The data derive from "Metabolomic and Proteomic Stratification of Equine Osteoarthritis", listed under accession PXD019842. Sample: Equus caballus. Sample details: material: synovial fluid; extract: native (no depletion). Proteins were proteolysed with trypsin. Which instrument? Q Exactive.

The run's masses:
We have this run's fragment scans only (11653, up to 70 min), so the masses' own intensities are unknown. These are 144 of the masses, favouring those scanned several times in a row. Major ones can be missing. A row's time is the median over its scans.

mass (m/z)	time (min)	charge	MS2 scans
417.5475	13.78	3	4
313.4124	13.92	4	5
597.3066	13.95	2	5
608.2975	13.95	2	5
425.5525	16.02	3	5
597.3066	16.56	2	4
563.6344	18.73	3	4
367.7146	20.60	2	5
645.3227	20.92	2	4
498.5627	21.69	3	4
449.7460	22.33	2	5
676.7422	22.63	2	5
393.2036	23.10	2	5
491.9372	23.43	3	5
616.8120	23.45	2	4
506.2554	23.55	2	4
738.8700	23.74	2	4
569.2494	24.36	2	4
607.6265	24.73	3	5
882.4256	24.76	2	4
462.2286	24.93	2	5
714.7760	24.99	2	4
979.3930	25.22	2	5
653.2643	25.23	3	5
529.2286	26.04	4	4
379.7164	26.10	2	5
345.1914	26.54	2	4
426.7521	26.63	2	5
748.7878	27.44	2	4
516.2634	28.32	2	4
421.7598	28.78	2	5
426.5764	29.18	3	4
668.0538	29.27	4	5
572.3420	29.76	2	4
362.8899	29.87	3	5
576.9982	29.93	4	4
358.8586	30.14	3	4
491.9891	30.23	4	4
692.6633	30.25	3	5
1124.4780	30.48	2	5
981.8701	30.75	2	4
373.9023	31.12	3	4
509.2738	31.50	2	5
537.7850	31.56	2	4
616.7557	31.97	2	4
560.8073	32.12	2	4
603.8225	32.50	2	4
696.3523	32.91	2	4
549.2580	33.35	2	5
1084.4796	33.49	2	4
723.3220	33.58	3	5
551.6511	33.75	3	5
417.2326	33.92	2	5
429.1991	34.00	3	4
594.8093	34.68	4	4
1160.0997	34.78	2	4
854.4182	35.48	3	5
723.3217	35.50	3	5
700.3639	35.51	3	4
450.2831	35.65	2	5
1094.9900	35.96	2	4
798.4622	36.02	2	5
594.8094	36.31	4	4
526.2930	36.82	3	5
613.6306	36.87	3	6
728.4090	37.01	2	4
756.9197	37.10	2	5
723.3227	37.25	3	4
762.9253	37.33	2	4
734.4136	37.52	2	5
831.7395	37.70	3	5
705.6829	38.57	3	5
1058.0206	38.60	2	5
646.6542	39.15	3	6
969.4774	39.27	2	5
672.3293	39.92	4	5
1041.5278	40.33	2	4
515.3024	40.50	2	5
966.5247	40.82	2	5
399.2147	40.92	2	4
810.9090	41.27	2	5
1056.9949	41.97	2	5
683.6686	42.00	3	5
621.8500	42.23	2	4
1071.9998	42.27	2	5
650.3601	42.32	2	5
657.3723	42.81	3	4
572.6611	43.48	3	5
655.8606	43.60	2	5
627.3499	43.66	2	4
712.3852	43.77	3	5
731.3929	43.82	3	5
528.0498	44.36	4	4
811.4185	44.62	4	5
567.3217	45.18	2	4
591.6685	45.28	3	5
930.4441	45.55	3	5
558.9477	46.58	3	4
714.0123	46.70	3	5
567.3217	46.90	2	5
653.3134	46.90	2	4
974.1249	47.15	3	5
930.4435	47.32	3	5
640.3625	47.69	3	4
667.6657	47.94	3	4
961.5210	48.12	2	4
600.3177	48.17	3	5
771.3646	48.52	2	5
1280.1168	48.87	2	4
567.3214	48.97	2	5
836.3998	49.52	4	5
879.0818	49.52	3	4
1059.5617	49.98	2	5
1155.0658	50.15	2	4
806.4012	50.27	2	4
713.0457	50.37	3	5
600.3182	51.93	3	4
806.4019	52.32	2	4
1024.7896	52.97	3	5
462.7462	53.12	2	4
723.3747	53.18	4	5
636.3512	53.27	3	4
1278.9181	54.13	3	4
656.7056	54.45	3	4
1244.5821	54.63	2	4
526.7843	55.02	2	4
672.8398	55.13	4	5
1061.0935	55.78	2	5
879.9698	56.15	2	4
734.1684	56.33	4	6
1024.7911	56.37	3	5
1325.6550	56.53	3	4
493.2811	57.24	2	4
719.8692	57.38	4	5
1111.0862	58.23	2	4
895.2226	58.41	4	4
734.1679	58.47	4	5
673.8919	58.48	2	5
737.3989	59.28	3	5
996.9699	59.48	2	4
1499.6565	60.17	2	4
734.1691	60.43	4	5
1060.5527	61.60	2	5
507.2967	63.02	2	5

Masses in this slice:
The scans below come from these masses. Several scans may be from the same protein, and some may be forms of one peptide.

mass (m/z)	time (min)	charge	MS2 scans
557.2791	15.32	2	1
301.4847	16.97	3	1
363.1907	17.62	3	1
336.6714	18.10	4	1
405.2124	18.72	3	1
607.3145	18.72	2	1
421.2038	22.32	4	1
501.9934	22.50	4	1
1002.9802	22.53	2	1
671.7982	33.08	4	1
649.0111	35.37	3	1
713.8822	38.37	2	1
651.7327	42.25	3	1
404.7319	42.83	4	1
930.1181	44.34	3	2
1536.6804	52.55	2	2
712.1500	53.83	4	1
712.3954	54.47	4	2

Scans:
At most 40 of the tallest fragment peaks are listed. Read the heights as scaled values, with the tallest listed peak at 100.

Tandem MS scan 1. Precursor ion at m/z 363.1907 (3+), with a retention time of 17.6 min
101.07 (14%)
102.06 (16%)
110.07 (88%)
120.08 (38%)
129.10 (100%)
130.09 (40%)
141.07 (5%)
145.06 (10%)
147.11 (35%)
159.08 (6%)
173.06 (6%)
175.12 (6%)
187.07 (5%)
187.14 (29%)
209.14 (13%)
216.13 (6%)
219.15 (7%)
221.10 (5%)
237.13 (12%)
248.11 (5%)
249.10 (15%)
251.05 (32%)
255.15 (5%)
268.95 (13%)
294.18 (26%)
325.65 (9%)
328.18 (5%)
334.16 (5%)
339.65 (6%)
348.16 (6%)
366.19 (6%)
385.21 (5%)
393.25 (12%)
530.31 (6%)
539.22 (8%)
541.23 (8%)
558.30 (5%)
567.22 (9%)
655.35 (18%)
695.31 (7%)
Match: KDGEQHVFK
P(correct): 99%
From: Complement factor B (CFB, A0A3Q2IDD2)
Fragment annotation:
- 101.07: Imm-Q
- 102.06: Imm-E
- 110.07: Imm-H
- 120.08: Imm-F
- 129.10: y(1)-H2O
- 130.09: y(1)-NH3
- 145.06: int DG-CO
- 147.11: y(1)
- 159.08: int GE-CO
- 173.06: int DG
- 187.07: int GE
- 209.14: int HV-CO
- 216.13: a(2)
- 237.13: int HV
- 294.18: y(2)
- 339.65: b(6)-NH3^2
- 385.21: y(6)-H2O^2
- 393.25: y(3)
- 530.31: y(4)
- 541.23: b(5)-NH3
- 695.31: b(6)

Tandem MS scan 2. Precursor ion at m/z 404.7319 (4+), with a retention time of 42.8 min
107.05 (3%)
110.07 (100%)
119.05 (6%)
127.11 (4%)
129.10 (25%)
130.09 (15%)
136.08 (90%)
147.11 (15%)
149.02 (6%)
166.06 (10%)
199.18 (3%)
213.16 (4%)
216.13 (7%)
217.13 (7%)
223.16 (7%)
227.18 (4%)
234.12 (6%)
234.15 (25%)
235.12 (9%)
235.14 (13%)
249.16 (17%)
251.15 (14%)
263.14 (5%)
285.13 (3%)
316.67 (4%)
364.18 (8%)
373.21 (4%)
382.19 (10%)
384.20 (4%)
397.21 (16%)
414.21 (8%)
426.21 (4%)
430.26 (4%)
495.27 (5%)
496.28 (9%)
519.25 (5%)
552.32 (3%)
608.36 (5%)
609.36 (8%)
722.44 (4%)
Match: VYIHPFHLLVYSK
P(correct): 99%
From: Angiotensinogen (AGT, F6W4R2)
Fragment annotation:
- 110.07: Imm-H
- 129.10: y(1)-H2O
- 130.09: y(1)-NH3
- 136.08: Imm-Y
- 147.11: y(1)
- 199.18: int LL-CO
- 213.16: int LV
- 216.13: y(2)-H2O
- 223.16: int IH-CO
- 227.18: int LL
- 234.15: y(2)
- 235.12: int HP
- 235.14: a(2)
- 251.15: int IH
- 263.14: b(2)
- 285.13: int FH
- 382.19: int HPF
- 397.21: y(3)
- 414.21: int YIH
- 430.26: y(7)^2
- 495.27: b(4)-H2O
- 496.28: y(4)
- 519.25: int HPFH
- 552.32: y(9)^2
- 608.36: int PFHLL
- 609.36: y(5)
- 722.44: y(6)

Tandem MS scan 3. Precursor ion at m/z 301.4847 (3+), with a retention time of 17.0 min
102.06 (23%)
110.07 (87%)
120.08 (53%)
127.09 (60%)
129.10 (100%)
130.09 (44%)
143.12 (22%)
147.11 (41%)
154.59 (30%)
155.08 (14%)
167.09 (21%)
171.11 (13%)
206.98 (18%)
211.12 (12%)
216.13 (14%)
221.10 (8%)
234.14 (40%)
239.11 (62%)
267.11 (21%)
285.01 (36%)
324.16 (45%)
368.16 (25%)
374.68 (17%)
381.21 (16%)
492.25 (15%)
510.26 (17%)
Match: GPTHEFSK
P(correct): 99%
From: Alpha-2-macroglobulin (A2M, F6QAD8)
Fragment annotation:
- 102.06: Imm-E
- 110.07: Imm-H
- 120.08: Imm-F
- 127.09: a(2)
- 129.10: y(1)-H2O
- 130.09: y(1)-NH3
- 147.11: y(1)
- 155.08: b(2)
- 211.12: int TH-CO
- 216.13: y(2)-H2O
- 221.10: int TH-H2O
- 234.14: y(2)
- 239.11: int TH
- 267.11: int HE
- 324.16: y(5)^2
- 368.16: int THE
- 374.68: y(6)^2
- 381.21: y(3)
- 492.25: y(4)-H2O
- 510.26: y(4)

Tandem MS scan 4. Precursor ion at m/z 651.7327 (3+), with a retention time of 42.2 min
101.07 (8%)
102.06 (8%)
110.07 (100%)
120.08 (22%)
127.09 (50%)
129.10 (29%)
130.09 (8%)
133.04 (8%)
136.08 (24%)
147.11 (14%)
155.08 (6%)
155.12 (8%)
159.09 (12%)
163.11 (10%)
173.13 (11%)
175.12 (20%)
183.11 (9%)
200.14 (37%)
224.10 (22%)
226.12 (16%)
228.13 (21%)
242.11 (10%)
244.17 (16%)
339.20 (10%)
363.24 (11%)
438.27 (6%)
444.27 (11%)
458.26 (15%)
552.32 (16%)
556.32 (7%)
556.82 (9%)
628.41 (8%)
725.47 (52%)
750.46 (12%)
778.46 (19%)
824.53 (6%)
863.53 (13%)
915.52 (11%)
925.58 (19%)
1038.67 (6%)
Match: NLSPRPIHLTVPQLVLR
P(correct): 99%
From: Angiotensinogen (AGT, F6W4R2)
Fragment annotation:
- 101.07: Imm-Q
- 110.07: Imm-H
- 175.12: y(1)
- 200.14: a(2)
- 226.12: int PQ
- 228.13: b(2)
- 339.20: int PQL
- 363.24: y(6)^2
- 438.27: int VPQL
- 458.26: b(8)^2
- 556.32: b(10)-H2O^2
- 556.82: b(10)-H2O^2+i
- 628.41: y(5)
- 725.47: y(6)
- 750.46: a(7)
- 778.46: b(7)
- 824.53: y(7)
- 863.53: y(15)^2
- 915.52: b(8)
- 925.58: y(8)
- 1038.67: y(9)

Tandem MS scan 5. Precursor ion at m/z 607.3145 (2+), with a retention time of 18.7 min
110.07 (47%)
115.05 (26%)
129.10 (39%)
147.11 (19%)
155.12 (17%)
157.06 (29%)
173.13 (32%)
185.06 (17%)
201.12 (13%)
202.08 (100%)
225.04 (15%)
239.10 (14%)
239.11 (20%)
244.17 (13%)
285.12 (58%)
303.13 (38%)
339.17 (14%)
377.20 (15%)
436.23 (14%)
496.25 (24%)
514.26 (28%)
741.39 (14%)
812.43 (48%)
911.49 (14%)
Match: SNTVANLHTEK
P(correct): 99%
From: Apolipoprotein B (APOB, A0A3Q2HRX3)
Fragment annotation:
- 110.07: Imm-H
- 129.10: y(1)-H2O
- 147.11: y(1)
- 173.13: int TV-CO
- 185.06: b(2)-NH3
- 201.12: int TV
- 202.08: b(2)
- 239.11: int HT
- 285.12: b(3)-H2O
- 303.13: b(3)
- 377.20: y(3)
- 436.23: int ANLH
- 496.25: y(4)-H2O
- 514.26: y(4)
- 741.39: y(6)
- 812.43: y(7)
- 911.49: y(8)

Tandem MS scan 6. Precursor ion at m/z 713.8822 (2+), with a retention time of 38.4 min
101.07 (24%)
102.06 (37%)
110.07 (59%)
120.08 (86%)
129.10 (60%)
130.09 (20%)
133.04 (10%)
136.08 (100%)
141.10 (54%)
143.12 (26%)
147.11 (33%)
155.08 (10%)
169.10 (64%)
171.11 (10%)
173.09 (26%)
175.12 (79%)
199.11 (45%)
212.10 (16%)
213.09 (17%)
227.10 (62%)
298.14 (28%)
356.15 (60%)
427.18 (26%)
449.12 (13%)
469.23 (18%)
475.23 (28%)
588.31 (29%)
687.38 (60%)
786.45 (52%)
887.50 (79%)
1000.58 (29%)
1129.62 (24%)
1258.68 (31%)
Match: APEELTVVLGQDR
P(correct): 99%
From: Coagulation factor XII (F12, F7DGR1)
Fragment annotation:
- 101.07: Imm-Q
- 102.06: Imm-E
- 141.10: a(2)
- 143.12: int LG-CO
- 169.10: b(2)
- 171.11: int LG
- 175.12: y(1)
- 199.11: int PE-CO
- 227.10: int PE
- 298.14: b(3)
- 356.15: int PEE
- 427.18: b(4)
- 469.23: int PEEL
- 475.23: y(4)
- 588.31: y(5)
- 687.38: y(6)
- 786.45: y(7)
- 887.50: y(8)
- 1000.58: y(9)
- 1129.62: y(10)
- 1258.68: y(11)

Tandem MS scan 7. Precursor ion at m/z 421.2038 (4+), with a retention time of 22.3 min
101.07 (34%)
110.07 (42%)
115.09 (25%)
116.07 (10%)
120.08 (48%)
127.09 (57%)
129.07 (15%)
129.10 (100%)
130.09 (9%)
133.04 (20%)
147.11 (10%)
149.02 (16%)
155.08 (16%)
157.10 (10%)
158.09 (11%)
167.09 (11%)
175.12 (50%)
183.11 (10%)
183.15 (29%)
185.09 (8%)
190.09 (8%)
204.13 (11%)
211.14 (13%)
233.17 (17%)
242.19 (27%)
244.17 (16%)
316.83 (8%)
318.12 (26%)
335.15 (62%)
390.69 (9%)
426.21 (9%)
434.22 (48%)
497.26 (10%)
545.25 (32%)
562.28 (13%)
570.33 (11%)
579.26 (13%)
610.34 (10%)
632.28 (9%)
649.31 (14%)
Match: GPDGHC(cam)KPLASQVC(cam)R
P(correct): 90%
From: Coagulation factor XII (F12, F7DGR1)
Fragment annotation:
- 101.07: Imm-Q
- 110.07: Imm-H
- 127.09: a(2)
- 133.04: Imm-C(cam)
- 155.08: b(2)
- 158.09: y(1)-NH3
- 175.12: y(1)
- 183.15: int PL-CO
- 211.14: int PL
- 318.12: y(2)-NH3
- 335.15: y(2)
- 434.22: y(3)
- 545.25: y(4)-NH3
- 562.28: y(4)
- 632.28: y(5)-NH3
- 649.31: y(5)

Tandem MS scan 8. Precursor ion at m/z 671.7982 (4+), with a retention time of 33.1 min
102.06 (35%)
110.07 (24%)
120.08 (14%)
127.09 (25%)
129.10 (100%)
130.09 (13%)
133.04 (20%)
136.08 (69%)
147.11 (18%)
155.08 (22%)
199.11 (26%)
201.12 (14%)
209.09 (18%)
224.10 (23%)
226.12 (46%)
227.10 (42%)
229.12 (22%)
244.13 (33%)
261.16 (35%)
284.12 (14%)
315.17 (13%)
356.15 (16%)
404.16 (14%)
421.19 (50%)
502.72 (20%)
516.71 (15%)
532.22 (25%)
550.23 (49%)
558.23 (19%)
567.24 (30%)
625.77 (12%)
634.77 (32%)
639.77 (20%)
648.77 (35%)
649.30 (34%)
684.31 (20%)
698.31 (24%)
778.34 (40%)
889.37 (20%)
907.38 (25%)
Match: DKATFGC(cam)HDTYVLDGPEEVEC(cam)NK
P(correct): 99%
From: Beta-2-glycoprotein 1 (APOH, F6Z041)
Fragment annotation:
- 102.06: Imm-E
- 110.07: Imm-H
- 120.08: Imm-F
- 127.09: int GP-CO
- 129.10: y(1)-H2O
- 130.09: y(1)-NH3
- 133.04: Imm-C(cam)
- 136.08: Imm-Y
- 147.11: y(1)
- 155.08: int GP
- 201.12: int LD-CO
- 226.12: b(2)-H2O
- 227.10: b(2)-NH3
- 229.12: int LD
- 244.13: b(2)
- 261.16: y(2)
- 284.12: int GPE
- 315.17: b(3)
- 356.15: int PEE
- 404.16: y(3)-NH3
- 421.19: y(3)
- 502.72: y(8)^2
- 516.71: b(9)^2
- 532.22: y(4)-H2O
- 550.23: y(4)
- 558.23: b(10)-H2O^2
- 567.24: b(10)^2
- 639.77: b(11)-H2O^2
- 648.77: b(11)^2
- 649.30: y(5)
- 698.31: b(12)^2
- 778.34: y(6)
- 889.37: y(7)-H2O
- 907.38: y(7)

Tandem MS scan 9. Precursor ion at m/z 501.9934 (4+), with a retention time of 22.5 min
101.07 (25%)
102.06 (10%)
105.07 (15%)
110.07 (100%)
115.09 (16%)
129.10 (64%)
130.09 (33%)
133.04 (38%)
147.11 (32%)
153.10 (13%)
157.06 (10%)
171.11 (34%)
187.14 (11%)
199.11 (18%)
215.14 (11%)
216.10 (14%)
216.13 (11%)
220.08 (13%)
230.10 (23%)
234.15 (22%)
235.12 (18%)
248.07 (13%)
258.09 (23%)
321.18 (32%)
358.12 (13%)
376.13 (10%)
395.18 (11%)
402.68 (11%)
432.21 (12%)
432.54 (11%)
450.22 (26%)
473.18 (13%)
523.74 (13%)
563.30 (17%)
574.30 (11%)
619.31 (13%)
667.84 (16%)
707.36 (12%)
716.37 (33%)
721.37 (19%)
Match: TPC(cam)SQPPHIEHGTIESSK
P(correct): 99%
From: Complement factor H (CFH, F7E3H8)
Fragment annotation:
- 101.07: Imm-Q
- 102.06: Imm-E
- 110.07: Imm-H
- 129.10: y(1)-H2O
- 130.09: y(1)-NH3
- 133.04: Imm-C(cam)
- 147.11: y(1)
- 171.11: a(2)
- 187.14: int TI-CO
- 199.11: b(2)
- 215.14: int TI
- 216.10: int SQ
- 216.13: y(2)-H2O
- 220.08: int C(cam)S-CO
- 230.10: int PC(cam)-CO
- 234.15: y(2)
- 235.12: int PH
- 248.07: int C(cam)S
- 258.09: int PC(cam)
- 321.18: y(3)
- 358.12: int C(cam)SQ-H2O
- 376.13: int C(cam)SQ
- 432.21: y(4)-H2O
- 450.22: y(4)
- 473.18: int PC(cam)SQ
- 563.30: y(5)
- 574.30: int PPHIE
- 619.31: y(11)^2
- 667.84: y(12)^2
- 707.36: y(13)-H2O^2
- 716.37: y(13)^2
- 721.37: y(7)

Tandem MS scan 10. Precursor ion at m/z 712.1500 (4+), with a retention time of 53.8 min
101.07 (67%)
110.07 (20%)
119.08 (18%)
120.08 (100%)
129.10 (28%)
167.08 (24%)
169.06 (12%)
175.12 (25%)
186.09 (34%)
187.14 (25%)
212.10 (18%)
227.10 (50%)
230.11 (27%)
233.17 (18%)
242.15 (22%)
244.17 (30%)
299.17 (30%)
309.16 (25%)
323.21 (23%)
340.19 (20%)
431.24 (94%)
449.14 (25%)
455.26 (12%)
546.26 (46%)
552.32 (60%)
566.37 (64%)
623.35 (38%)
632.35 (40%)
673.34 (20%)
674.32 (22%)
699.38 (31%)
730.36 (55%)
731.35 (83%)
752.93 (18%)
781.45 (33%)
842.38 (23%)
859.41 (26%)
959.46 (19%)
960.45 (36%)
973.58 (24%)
Match: LDGHKVLSALQTIQGLLVTQGGANGQAR
P(correct): 90%
From: Angiotensinogen (AGT, F6W4R2)
Fragment annotation:
- 101.07: Imm-Q
- 110.07: Imm-H
- 175.12: y(1)
- 186.09: int GGA
- 212.10: b(4)^2
- 299.17: int IQG
- 431.24: y(4)
- 623.35: b(12)-H2O^2
- 632.35: b(12)^2
- 673.34: y(7)
- 730.36: y(8)
- 752.93: b(14)^2
- 959.46: y(10)

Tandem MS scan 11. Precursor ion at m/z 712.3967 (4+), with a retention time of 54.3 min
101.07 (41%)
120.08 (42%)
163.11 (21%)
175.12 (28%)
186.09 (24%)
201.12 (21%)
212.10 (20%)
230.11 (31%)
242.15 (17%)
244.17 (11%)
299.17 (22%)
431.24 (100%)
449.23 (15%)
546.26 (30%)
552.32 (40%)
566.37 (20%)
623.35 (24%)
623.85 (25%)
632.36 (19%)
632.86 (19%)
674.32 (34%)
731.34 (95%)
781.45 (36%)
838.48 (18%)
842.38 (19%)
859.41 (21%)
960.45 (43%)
Compared with scan 10, the neutral mass is about 0.99 Da heavier. Shared peaks include that scan's b(4)^2, b(12)^2, y(1) and y(4). Moved by the same mass: that scan's y(7) to 674.32, y(8) to 731.34, y(10) to 960.45.
Match: LDGHKVLSALQTIQGLLVTQGGAN(deam)GQAR
P(correct): 90%
From: Angiotensinogen (AGT, F6W4R2)
Fragment annotation:
- 101.07: Imm-Q
- 175.12: y(1)
- 186.09: int QG
- 201.12: a(2)
- 212.10: b(4)^2
- 230.11: int QT
- 242.15: int LQ
- 299.17: int IQG
- 431.24: y(4)
- 546.26: y(5)
- 623.35: b(12)-H2O^2
- 623.85: b(12)-H2O^2+i
- 632.36: b(12)^2
- 632.86: b(12)^2+i
- 674.32: y(7)
- 731.34: y(8)
- 781.45: b(15)^2
- 842.38: y(9)-NH3
- 859.41: y(9)
- 960.45: y(10)

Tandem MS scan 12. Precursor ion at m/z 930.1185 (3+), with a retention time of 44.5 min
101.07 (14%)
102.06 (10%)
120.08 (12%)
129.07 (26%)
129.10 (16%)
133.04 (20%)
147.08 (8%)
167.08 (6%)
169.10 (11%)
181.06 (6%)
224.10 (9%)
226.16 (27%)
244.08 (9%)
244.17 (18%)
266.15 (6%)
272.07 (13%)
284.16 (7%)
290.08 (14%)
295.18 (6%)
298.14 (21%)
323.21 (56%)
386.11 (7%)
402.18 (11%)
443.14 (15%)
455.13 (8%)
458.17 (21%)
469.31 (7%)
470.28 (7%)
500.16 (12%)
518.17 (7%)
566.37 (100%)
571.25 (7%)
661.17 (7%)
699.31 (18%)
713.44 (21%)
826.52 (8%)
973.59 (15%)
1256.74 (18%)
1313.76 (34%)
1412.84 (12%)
Match: KEC(cam)NGC(cam)PAEC(cam)LGVGPSVFIFPPKPK
P(correct): 90%
From: Immunoglobulin heavy constant mu (IGHM, A0A5F5PLA4)
Fragment annotation:
- 102.06: Imm-E
- 120.08: Imm-F
- 129.10: y(1)-H2O
- 133.04: Imm-C(cam)
- 226.16: y(2)-H2O
- 244.17: y(2)
- 266.15: int PSV-H2O
- 284.16: int PSV
- 298.14: int PAE
- 323.21: int PPK
- 458.17: int C(cam)PAE
- 469.31: y(4)
- 470.28: int FPPK
- 566.37: y(5)
- 571.25: int PAEC(cam)L
- 713.44: y(6)
- 826.52: y(7)
- 973.59: y(8)
- 1256.74: y(11)
- 1313.76: y(12)
- 1412.84: y(13)

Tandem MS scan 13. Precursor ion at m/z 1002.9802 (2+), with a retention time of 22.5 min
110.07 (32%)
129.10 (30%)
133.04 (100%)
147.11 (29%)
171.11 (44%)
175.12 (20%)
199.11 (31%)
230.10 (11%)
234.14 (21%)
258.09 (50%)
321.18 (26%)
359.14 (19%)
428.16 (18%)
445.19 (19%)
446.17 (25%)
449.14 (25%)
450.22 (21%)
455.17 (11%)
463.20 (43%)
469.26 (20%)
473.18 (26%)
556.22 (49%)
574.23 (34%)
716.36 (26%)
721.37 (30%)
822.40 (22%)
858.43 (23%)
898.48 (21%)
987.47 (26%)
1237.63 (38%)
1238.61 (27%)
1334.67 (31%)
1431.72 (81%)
The same neutral mass as scan 9, at another charge and at about the same time. Recurring here: scan 9's b(2), y(1), y(2), y(3), y(4), y(7) and y(13)^2.
Match: TPC(cam)SQPPHIEHGTIESSK
P(correct): 99%
From: Complement factor H (CFH, F7E3H8)
Fragment annotation:
- 110.07: Imm-H
- 129.10: y(1)-H2O
- 133.04: Imm-C(cam)
- 147.11: y(1)
- 171.11: a(2)
- 199.11: b(2)
- 230.10: int PC(cam)-CO
- 234.14: y(2)
- 258.09: int PC(cam)
- 321.18: y(3)
- 359.14: b(3)
- 428.16: b(4)-H2O
- 446.17: b(4)
- 450.22: y(4)
- 473.18: int PC(cam)SQ
- 556.22: b(5)-H2O
- 574.23: b(5)
- 716.36: y(13)^2
- 721.37: y(7)
- 858.43: y(8)
- 987.47: y(9)
- 1237.63: y(11)
- 1334.67: y(12)
- 1431.72: y(13)

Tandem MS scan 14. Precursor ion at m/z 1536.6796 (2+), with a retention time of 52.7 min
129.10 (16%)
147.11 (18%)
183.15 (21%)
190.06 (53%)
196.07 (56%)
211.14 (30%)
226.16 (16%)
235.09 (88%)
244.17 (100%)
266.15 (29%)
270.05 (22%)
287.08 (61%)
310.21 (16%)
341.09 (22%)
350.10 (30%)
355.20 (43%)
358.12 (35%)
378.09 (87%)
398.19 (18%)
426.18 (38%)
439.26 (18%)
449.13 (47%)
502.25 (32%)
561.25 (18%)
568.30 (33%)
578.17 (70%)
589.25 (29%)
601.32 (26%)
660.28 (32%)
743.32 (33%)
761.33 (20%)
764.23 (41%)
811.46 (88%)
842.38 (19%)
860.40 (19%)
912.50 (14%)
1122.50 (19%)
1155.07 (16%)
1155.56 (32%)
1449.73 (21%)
Match: unidentified

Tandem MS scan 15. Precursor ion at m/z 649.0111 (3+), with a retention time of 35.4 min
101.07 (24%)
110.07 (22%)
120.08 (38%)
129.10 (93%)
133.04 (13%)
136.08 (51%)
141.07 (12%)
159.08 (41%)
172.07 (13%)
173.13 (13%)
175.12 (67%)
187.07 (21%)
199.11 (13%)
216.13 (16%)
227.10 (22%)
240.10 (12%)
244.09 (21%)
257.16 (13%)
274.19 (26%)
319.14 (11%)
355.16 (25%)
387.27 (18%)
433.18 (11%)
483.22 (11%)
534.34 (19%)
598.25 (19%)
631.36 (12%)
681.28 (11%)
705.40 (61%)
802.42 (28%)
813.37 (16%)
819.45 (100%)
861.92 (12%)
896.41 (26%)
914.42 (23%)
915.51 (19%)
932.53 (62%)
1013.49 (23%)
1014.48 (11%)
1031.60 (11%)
Match: KSPEQQDTVLNGNFIVR
P(correct): 99%
From: Inter-alpha-trypsin inhibitor heavy chain 4 (ITIH4, A0A3Q2H3F6)
Fragment annotation:
- 101.07: Imm-Q
- 120.08: Imm-F
- 172.07: int NG
- 175.12: y(1)
- 199.11: b(2)-NH3
- 216.13: b(2)
- 227.10: int PE
- 244.09: int QD
- 257.16: y(2)-NH3
- 274.19: y(2)
- 319.14: int GNF
- 355.16: int PEQ
- 387.27: y(3)
- 433.18: int NGNF
- 483.22: int PEQQ
- 534.34: y(4)
- 598.25: int PEQQD
- 631.36: y(5)-NH3
- 705.40: y(6)
- 802.42: y(7)-NH3
- 813.37: b(7)
- 819.45: y(7)
- 896.41: b(8)-H2O
- 914.42: b(8)
- 915.51: y(8)-NH3
- 932.53: y(8)
- 1013.49: b(9)
- 1031.60: y(9)

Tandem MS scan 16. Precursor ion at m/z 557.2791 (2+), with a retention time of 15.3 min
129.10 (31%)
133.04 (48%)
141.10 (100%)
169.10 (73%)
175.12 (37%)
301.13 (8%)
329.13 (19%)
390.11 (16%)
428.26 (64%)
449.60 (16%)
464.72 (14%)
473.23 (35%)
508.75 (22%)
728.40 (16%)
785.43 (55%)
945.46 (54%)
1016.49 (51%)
Match: PAC(cam)GGDKPGVR
P(correct): 99%
From: Aggrecan core protein (ACAN, F7C3C6)
Fragment annotation:
- 133.04: Imm-C(cam)
- 141.10: a(2)
- 169.10: b(2)
- 175.12: y(1)
- 301.13: a(3)
- 329.13: b(3)
- 390.11: int C(cam)GGD
- 428.26: y(4)
- 464.72: y(9)-NH3^2
- 473.23: y(9)^2
- 508.75: y(10)^2
- 728.40: y(7)
- 785.43: y(8)
- 945.46: y(9)
- 1016.49: y(10)

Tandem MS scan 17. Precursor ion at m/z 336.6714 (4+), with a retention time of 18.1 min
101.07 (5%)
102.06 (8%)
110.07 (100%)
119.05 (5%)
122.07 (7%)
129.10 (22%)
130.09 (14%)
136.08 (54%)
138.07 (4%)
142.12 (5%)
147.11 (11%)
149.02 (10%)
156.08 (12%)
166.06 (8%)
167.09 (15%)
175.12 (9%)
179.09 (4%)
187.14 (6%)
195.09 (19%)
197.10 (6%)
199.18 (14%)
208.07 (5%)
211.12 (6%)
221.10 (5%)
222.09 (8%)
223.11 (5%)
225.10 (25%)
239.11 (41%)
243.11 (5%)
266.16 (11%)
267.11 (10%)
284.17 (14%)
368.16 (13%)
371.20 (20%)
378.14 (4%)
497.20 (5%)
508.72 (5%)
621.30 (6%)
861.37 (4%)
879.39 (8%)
Match: LITHEESYSHK
P(correct): 99%
From: Complement factor H (CFH, F7E3H8)
Fragment annotation:
- 102.06: Imm-E
- 110.07: Imm-H
- 129.10: y(1)-H2O
- 130.09: y(1)-NH3
- 136.08: Imm-Y
- 147.11: y(1)
- 197.10: int SH-CO
- 199.18: a(2)
- 211.12: int TH-CO
- 221.10: int TH-H2O
- 225.10: int SH
- 239.11: int TH
- 266.16: y(2)-H2O
- 267.11: int HE
- 284.17: y(2)
- 368.16: int THE
- 371.20: y(3)
- 497.20: int THEE
- 508.72: y(8)^2
- 621.30: y(5)
- 861.37: y(7)-H2O
- 879.39: y(7)

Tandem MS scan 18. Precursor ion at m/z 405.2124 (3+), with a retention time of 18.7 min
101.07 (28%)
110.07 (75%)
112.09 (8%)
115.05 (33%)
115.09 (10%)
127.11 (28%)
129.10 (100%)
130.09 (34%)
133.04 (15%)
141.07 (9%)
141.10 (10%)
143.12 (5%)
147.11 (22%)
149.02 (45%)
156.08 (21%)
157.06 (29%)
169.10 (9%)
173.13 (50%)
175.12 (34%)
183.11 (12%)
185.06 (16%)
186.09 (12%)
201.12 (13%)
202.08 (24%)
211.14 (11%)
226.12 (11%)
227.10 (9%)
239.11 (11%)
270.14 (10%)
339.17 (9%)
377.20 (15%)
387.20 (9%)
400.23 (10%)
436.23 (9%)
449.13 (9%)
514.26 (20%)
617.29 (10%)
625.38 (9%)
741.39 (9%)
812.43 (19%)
The same neutral mass as scan 5, in a different charge state and at about the same time. Shared peaks include scan 5's b(2), y(1), y(3), y(4), y(6) and y(7).
Match: SNTVANLHTEK
P(correct): 99%
From: Apolipoprotein B (APOB, A0A3Q2HRX3)
Fragment annotation:
- 110.07: Imm-H
- 129.10: y(1)-H2O
- 130.09: y(1)-NH3
- 147.11: y(1)
- 185.06: b(2)-NH3
- 202.08: b(2)
- 377.20: y(3)
- 436.23: int ANLH
- 514.26: y(4)
- 741.39: y(6)
- 812.43: y(7)

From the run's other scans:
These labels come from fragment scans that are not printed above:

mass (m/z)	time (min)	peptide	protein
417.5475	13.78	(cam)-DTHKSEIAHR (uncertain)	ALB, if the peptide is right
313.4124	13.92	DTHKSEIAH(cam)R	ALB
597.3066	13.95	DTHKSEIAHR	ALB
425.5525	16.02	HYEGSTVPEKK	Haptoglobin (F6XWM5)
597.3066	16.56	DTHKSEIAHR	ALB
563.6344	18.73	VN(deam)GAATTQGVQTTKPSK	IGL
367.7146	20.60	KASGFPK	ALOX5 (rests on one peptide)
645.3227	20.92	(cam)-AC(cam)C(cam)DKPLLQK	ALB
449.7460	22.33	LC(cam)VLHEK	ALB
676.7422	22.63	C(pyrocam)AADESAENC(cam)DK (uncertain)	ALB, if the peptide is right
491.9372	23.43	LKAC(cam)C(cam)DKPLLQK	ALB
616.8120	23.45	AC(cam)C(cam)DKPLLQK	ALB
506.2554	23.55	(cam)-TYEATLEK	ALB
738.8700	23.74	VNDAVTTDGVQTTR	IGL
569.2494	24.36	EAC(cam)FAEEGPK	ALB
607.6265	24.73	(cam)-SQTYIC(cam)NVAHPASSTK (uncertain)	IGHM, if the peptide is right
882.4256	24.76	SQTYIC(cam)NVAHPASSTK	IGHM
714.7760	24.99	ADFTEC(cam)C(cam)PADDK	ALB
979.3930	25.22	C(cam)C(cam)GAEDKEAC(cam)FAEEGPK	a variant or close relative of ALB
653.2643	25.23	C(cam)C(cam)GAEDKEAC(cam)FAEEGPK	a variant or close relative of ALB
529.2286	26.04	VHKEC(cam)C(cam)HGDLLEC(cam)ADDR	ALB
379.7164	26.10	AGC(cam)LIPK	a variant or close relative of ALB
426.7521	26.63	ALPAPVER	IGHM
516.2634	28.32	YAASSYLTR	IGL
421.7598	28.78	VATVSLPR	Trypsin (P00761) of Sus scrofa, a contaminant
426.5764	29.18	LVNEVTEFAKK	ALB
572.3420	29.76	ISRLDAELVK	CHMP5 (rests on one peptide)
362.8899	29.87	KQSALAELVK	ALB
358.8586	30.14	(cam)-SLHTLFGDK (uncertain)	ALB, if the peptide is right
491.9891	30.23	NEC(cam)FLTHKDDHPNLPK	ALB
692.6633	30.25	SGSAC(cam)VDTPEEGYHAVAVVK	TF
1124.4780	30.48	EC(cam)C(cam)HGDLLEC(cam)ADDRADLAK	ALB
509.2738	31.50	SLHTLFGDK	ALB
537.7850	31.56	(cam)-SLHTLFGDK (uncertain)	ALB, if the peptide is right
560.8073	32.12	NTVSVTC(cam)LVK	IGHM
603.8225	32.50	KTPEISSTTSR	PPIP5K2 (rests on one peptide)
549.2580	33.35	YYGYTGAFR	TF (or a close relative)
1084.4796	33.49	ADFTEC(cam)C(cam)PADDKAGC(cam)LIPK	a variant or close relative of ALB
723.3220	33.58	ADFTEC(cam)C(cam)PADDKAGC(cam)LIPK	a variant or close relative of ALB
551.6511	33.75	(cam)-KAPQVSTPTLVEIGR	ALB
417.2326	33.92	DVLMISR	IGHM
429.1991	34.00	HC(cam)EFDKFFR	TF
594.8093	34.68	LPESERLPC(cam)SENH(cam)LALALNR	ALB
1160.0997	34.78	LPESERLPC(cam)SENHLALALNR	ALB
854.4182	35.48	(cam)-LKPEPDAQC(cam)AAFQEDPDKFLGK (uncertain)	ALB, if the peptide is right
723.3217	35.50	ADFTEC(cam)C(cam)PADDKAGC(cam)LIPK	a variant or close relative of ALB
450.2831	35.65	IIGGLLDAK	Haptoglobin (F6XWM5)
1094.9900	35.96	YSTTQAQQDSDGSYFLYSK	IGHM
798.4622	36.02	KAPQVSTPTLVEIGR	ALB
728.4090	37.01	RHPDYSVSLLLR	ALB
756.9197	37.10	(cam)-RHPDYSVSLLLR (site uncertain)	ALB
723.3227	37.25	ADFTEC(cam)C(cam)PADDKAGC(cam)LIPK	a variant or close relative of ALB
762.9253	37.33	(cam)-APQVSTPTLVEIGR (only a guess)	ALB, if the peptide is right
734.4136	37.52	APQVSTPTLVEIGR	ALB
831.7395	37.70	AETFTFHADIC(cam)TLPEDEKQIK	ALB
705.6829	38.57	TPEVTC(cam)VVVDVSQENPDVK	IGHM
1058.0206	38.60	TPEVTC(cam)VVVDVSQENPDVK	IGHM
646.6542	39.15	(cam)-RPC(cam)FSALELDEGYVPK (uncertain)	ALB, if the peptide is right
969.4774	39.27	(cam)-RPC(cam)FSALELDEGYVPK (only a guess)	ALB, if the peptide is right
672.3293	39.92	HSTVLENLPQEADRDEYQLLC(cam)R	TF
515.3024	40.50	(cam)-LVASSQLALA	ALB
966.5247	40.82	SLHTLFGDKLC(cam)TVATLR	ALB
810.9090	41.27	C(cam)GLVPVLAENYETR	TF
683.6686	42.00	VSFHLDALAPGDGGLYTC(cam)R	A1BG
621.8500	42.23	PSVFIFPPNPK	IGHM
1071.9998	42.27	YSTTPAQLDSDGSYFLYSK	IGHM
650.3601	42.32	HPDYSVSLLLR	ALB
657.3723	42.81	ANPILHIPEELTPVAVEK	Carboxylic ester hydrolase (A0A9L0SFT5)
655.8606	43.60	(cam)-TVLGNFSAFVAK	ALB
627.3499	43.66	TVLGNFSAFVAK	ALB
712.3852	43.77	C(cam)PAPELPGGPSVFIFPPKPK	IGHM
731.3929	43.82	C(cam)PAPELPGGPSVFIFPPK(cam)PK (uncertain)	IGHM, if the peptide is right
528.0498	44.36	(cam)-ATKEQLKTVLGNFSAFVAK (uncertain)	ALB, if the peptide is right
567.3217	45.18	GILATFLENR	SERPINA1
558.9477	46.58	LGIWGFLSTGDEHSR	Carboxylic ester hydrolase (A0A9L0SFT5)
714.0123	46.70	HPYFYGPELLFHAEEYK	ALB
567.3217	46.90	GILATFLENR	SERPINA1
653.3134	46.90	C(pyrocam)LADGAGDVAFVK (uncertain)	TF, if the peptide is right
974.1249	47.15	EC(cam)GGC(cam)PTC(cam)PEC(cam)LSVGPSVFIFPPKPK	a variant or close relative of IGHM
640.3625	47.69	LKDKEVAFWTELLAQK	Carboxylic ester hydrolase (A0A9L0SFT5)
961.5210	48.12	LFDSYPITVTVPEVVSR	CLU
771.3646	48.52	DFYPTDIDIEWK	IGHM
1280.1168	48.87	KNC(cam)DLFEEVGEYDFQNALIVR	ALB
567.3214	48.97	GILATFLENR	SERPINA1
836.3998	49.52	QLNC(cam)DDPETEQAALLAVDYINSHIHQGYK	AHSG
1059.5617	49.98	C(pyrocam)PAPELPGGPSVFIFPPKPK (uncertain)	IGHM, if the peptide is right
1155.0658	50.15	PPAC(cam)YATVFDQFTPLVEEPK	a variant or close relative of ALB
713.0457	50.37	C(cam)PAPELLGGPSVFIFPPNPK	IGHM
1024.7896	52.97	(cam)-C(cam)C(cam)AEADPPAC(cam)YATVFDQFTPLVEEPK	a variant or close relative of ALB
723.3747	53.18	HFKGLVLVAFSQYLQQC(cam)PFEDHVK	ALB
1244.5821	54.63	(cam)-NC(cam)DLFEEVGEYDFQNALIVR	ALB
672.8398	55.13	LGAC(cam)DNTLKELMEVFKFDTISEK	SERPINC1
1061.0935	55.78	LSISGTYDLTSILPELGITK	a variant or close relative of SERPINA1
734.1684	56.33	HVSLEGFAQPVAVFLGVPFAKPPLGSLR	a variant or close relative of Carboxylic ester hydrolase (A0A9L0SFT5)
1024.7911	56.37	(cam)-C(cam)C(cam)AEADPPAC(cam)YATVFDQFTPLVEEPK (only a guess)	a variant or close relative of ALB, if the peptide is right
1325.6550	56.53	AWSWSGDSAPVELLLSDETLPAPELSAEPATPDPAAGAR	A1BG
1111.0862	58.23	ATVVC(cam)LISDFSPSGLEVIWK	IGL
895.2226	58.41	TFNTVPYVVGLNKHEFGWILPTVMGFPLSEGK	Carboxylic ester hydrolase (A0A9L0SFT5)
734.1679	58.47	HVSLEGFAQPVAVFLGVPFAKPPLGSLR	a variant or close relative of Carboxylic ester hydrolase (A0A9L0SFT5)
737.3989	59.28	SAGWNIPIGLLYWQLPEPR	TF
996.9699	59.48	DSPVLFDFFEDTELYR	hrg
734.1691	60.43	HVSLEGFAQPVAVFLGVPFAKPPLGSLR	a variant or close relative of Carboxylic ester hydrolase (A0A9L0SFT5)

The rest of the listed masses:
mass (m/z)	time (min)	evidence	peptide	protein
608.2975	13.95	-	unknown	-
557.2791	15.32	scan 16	PAC(cam)GGDKPGVR	ACAN
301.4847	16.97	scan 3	GPTHEFSK	A2M
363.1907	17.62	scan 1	KDGEQHVFK	CFB
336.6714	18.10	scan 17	LITHEESYSHK	CFH
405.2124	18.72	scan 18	SNTVANLHTEK	APOB
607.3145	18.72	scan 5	SNTVANLHTEK	APOB
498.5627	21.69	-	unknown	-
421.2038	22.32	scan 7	GPDGHC(cam)KPLASQVC(cam)R	F12
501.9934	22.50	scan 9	TPC(cam)SQPPHIEHGTIESSK	CFH
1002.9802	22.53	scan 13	TPC(cam)SQPPHIEHGTIESSK	CFH
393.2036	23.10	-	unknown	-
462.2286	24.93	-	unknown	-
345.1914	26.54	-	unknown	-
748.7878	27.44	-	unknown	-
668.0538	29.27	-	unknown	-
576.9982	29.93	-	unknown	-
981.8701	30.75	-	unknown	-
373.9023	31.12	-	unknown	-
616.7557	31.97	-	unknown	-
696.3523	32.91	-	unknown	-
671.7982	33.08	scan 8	DKATFGC(cam)HDTYVLDGPEEVEC(cam)NK	APOH
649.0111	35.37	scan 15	KSPEQQDTVLNGNFIVR	ITIH4
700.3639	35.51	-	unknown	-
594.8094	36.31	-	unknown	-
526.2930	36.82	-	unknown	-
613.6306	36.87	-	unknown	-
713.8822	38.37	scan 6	APEELTVVLGQDR	F12
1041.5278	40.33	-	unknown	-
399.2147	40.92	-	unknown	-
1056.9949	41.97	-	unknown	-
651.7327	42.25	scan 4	NLSPRPIHLTVPQLVLR	AGT
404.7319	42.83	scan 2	VYIHPFHLLVYSK	AGT
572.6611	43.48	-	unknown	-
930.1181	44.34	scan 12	KEC(cam)NGC(cam)PAEC(cam)LGVGPSVFIFPPKPK	IGHM
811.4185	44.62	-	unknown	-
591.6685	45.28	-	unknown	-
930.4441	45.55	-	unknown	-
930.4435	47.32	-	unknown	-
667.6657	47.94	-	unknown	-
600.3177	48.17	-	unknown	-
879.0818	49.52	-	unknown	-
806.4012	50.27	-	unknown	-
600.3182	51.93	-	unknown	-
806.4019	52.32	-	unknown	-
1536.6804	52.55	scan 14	unknown	-
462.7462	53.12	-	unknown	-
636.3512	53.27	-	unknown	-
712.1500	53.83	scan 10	LDGHKVLSALQTIQGLLVTQGGANGQAR	AGT
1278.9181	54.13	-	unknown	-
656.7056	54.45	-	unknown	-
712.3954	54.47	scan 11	LDGHKVLSALQTIQGLLVTQGGAN(deam)GQAR	AGT
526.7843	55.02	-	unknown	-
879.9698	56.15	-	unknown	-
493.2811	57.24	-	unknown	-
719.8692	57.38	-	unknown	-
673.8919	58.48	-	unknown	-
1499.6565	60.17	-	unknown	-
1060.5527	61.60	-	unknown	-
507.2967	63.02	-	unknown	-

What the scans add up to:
- Scans 2, 4, 10 and 11: 3 peptides of Angiotensinogen (AGT, F6W4R2). These scans cover residues 52-64, 190-217 and 387-403 of its 499 residues.
- Scans 6 and 7: 2 peptides of Coagulation factor XII (F12, F7DGR1). These scans cover residues 165-179 and 417-429 of its 615 residues.
- Scans 9, 13 and 17: 2 peptides of Complement factor H (CFH, F7E3H8). These scans cover residues 766-776 and 874-891 of its 1192 residues.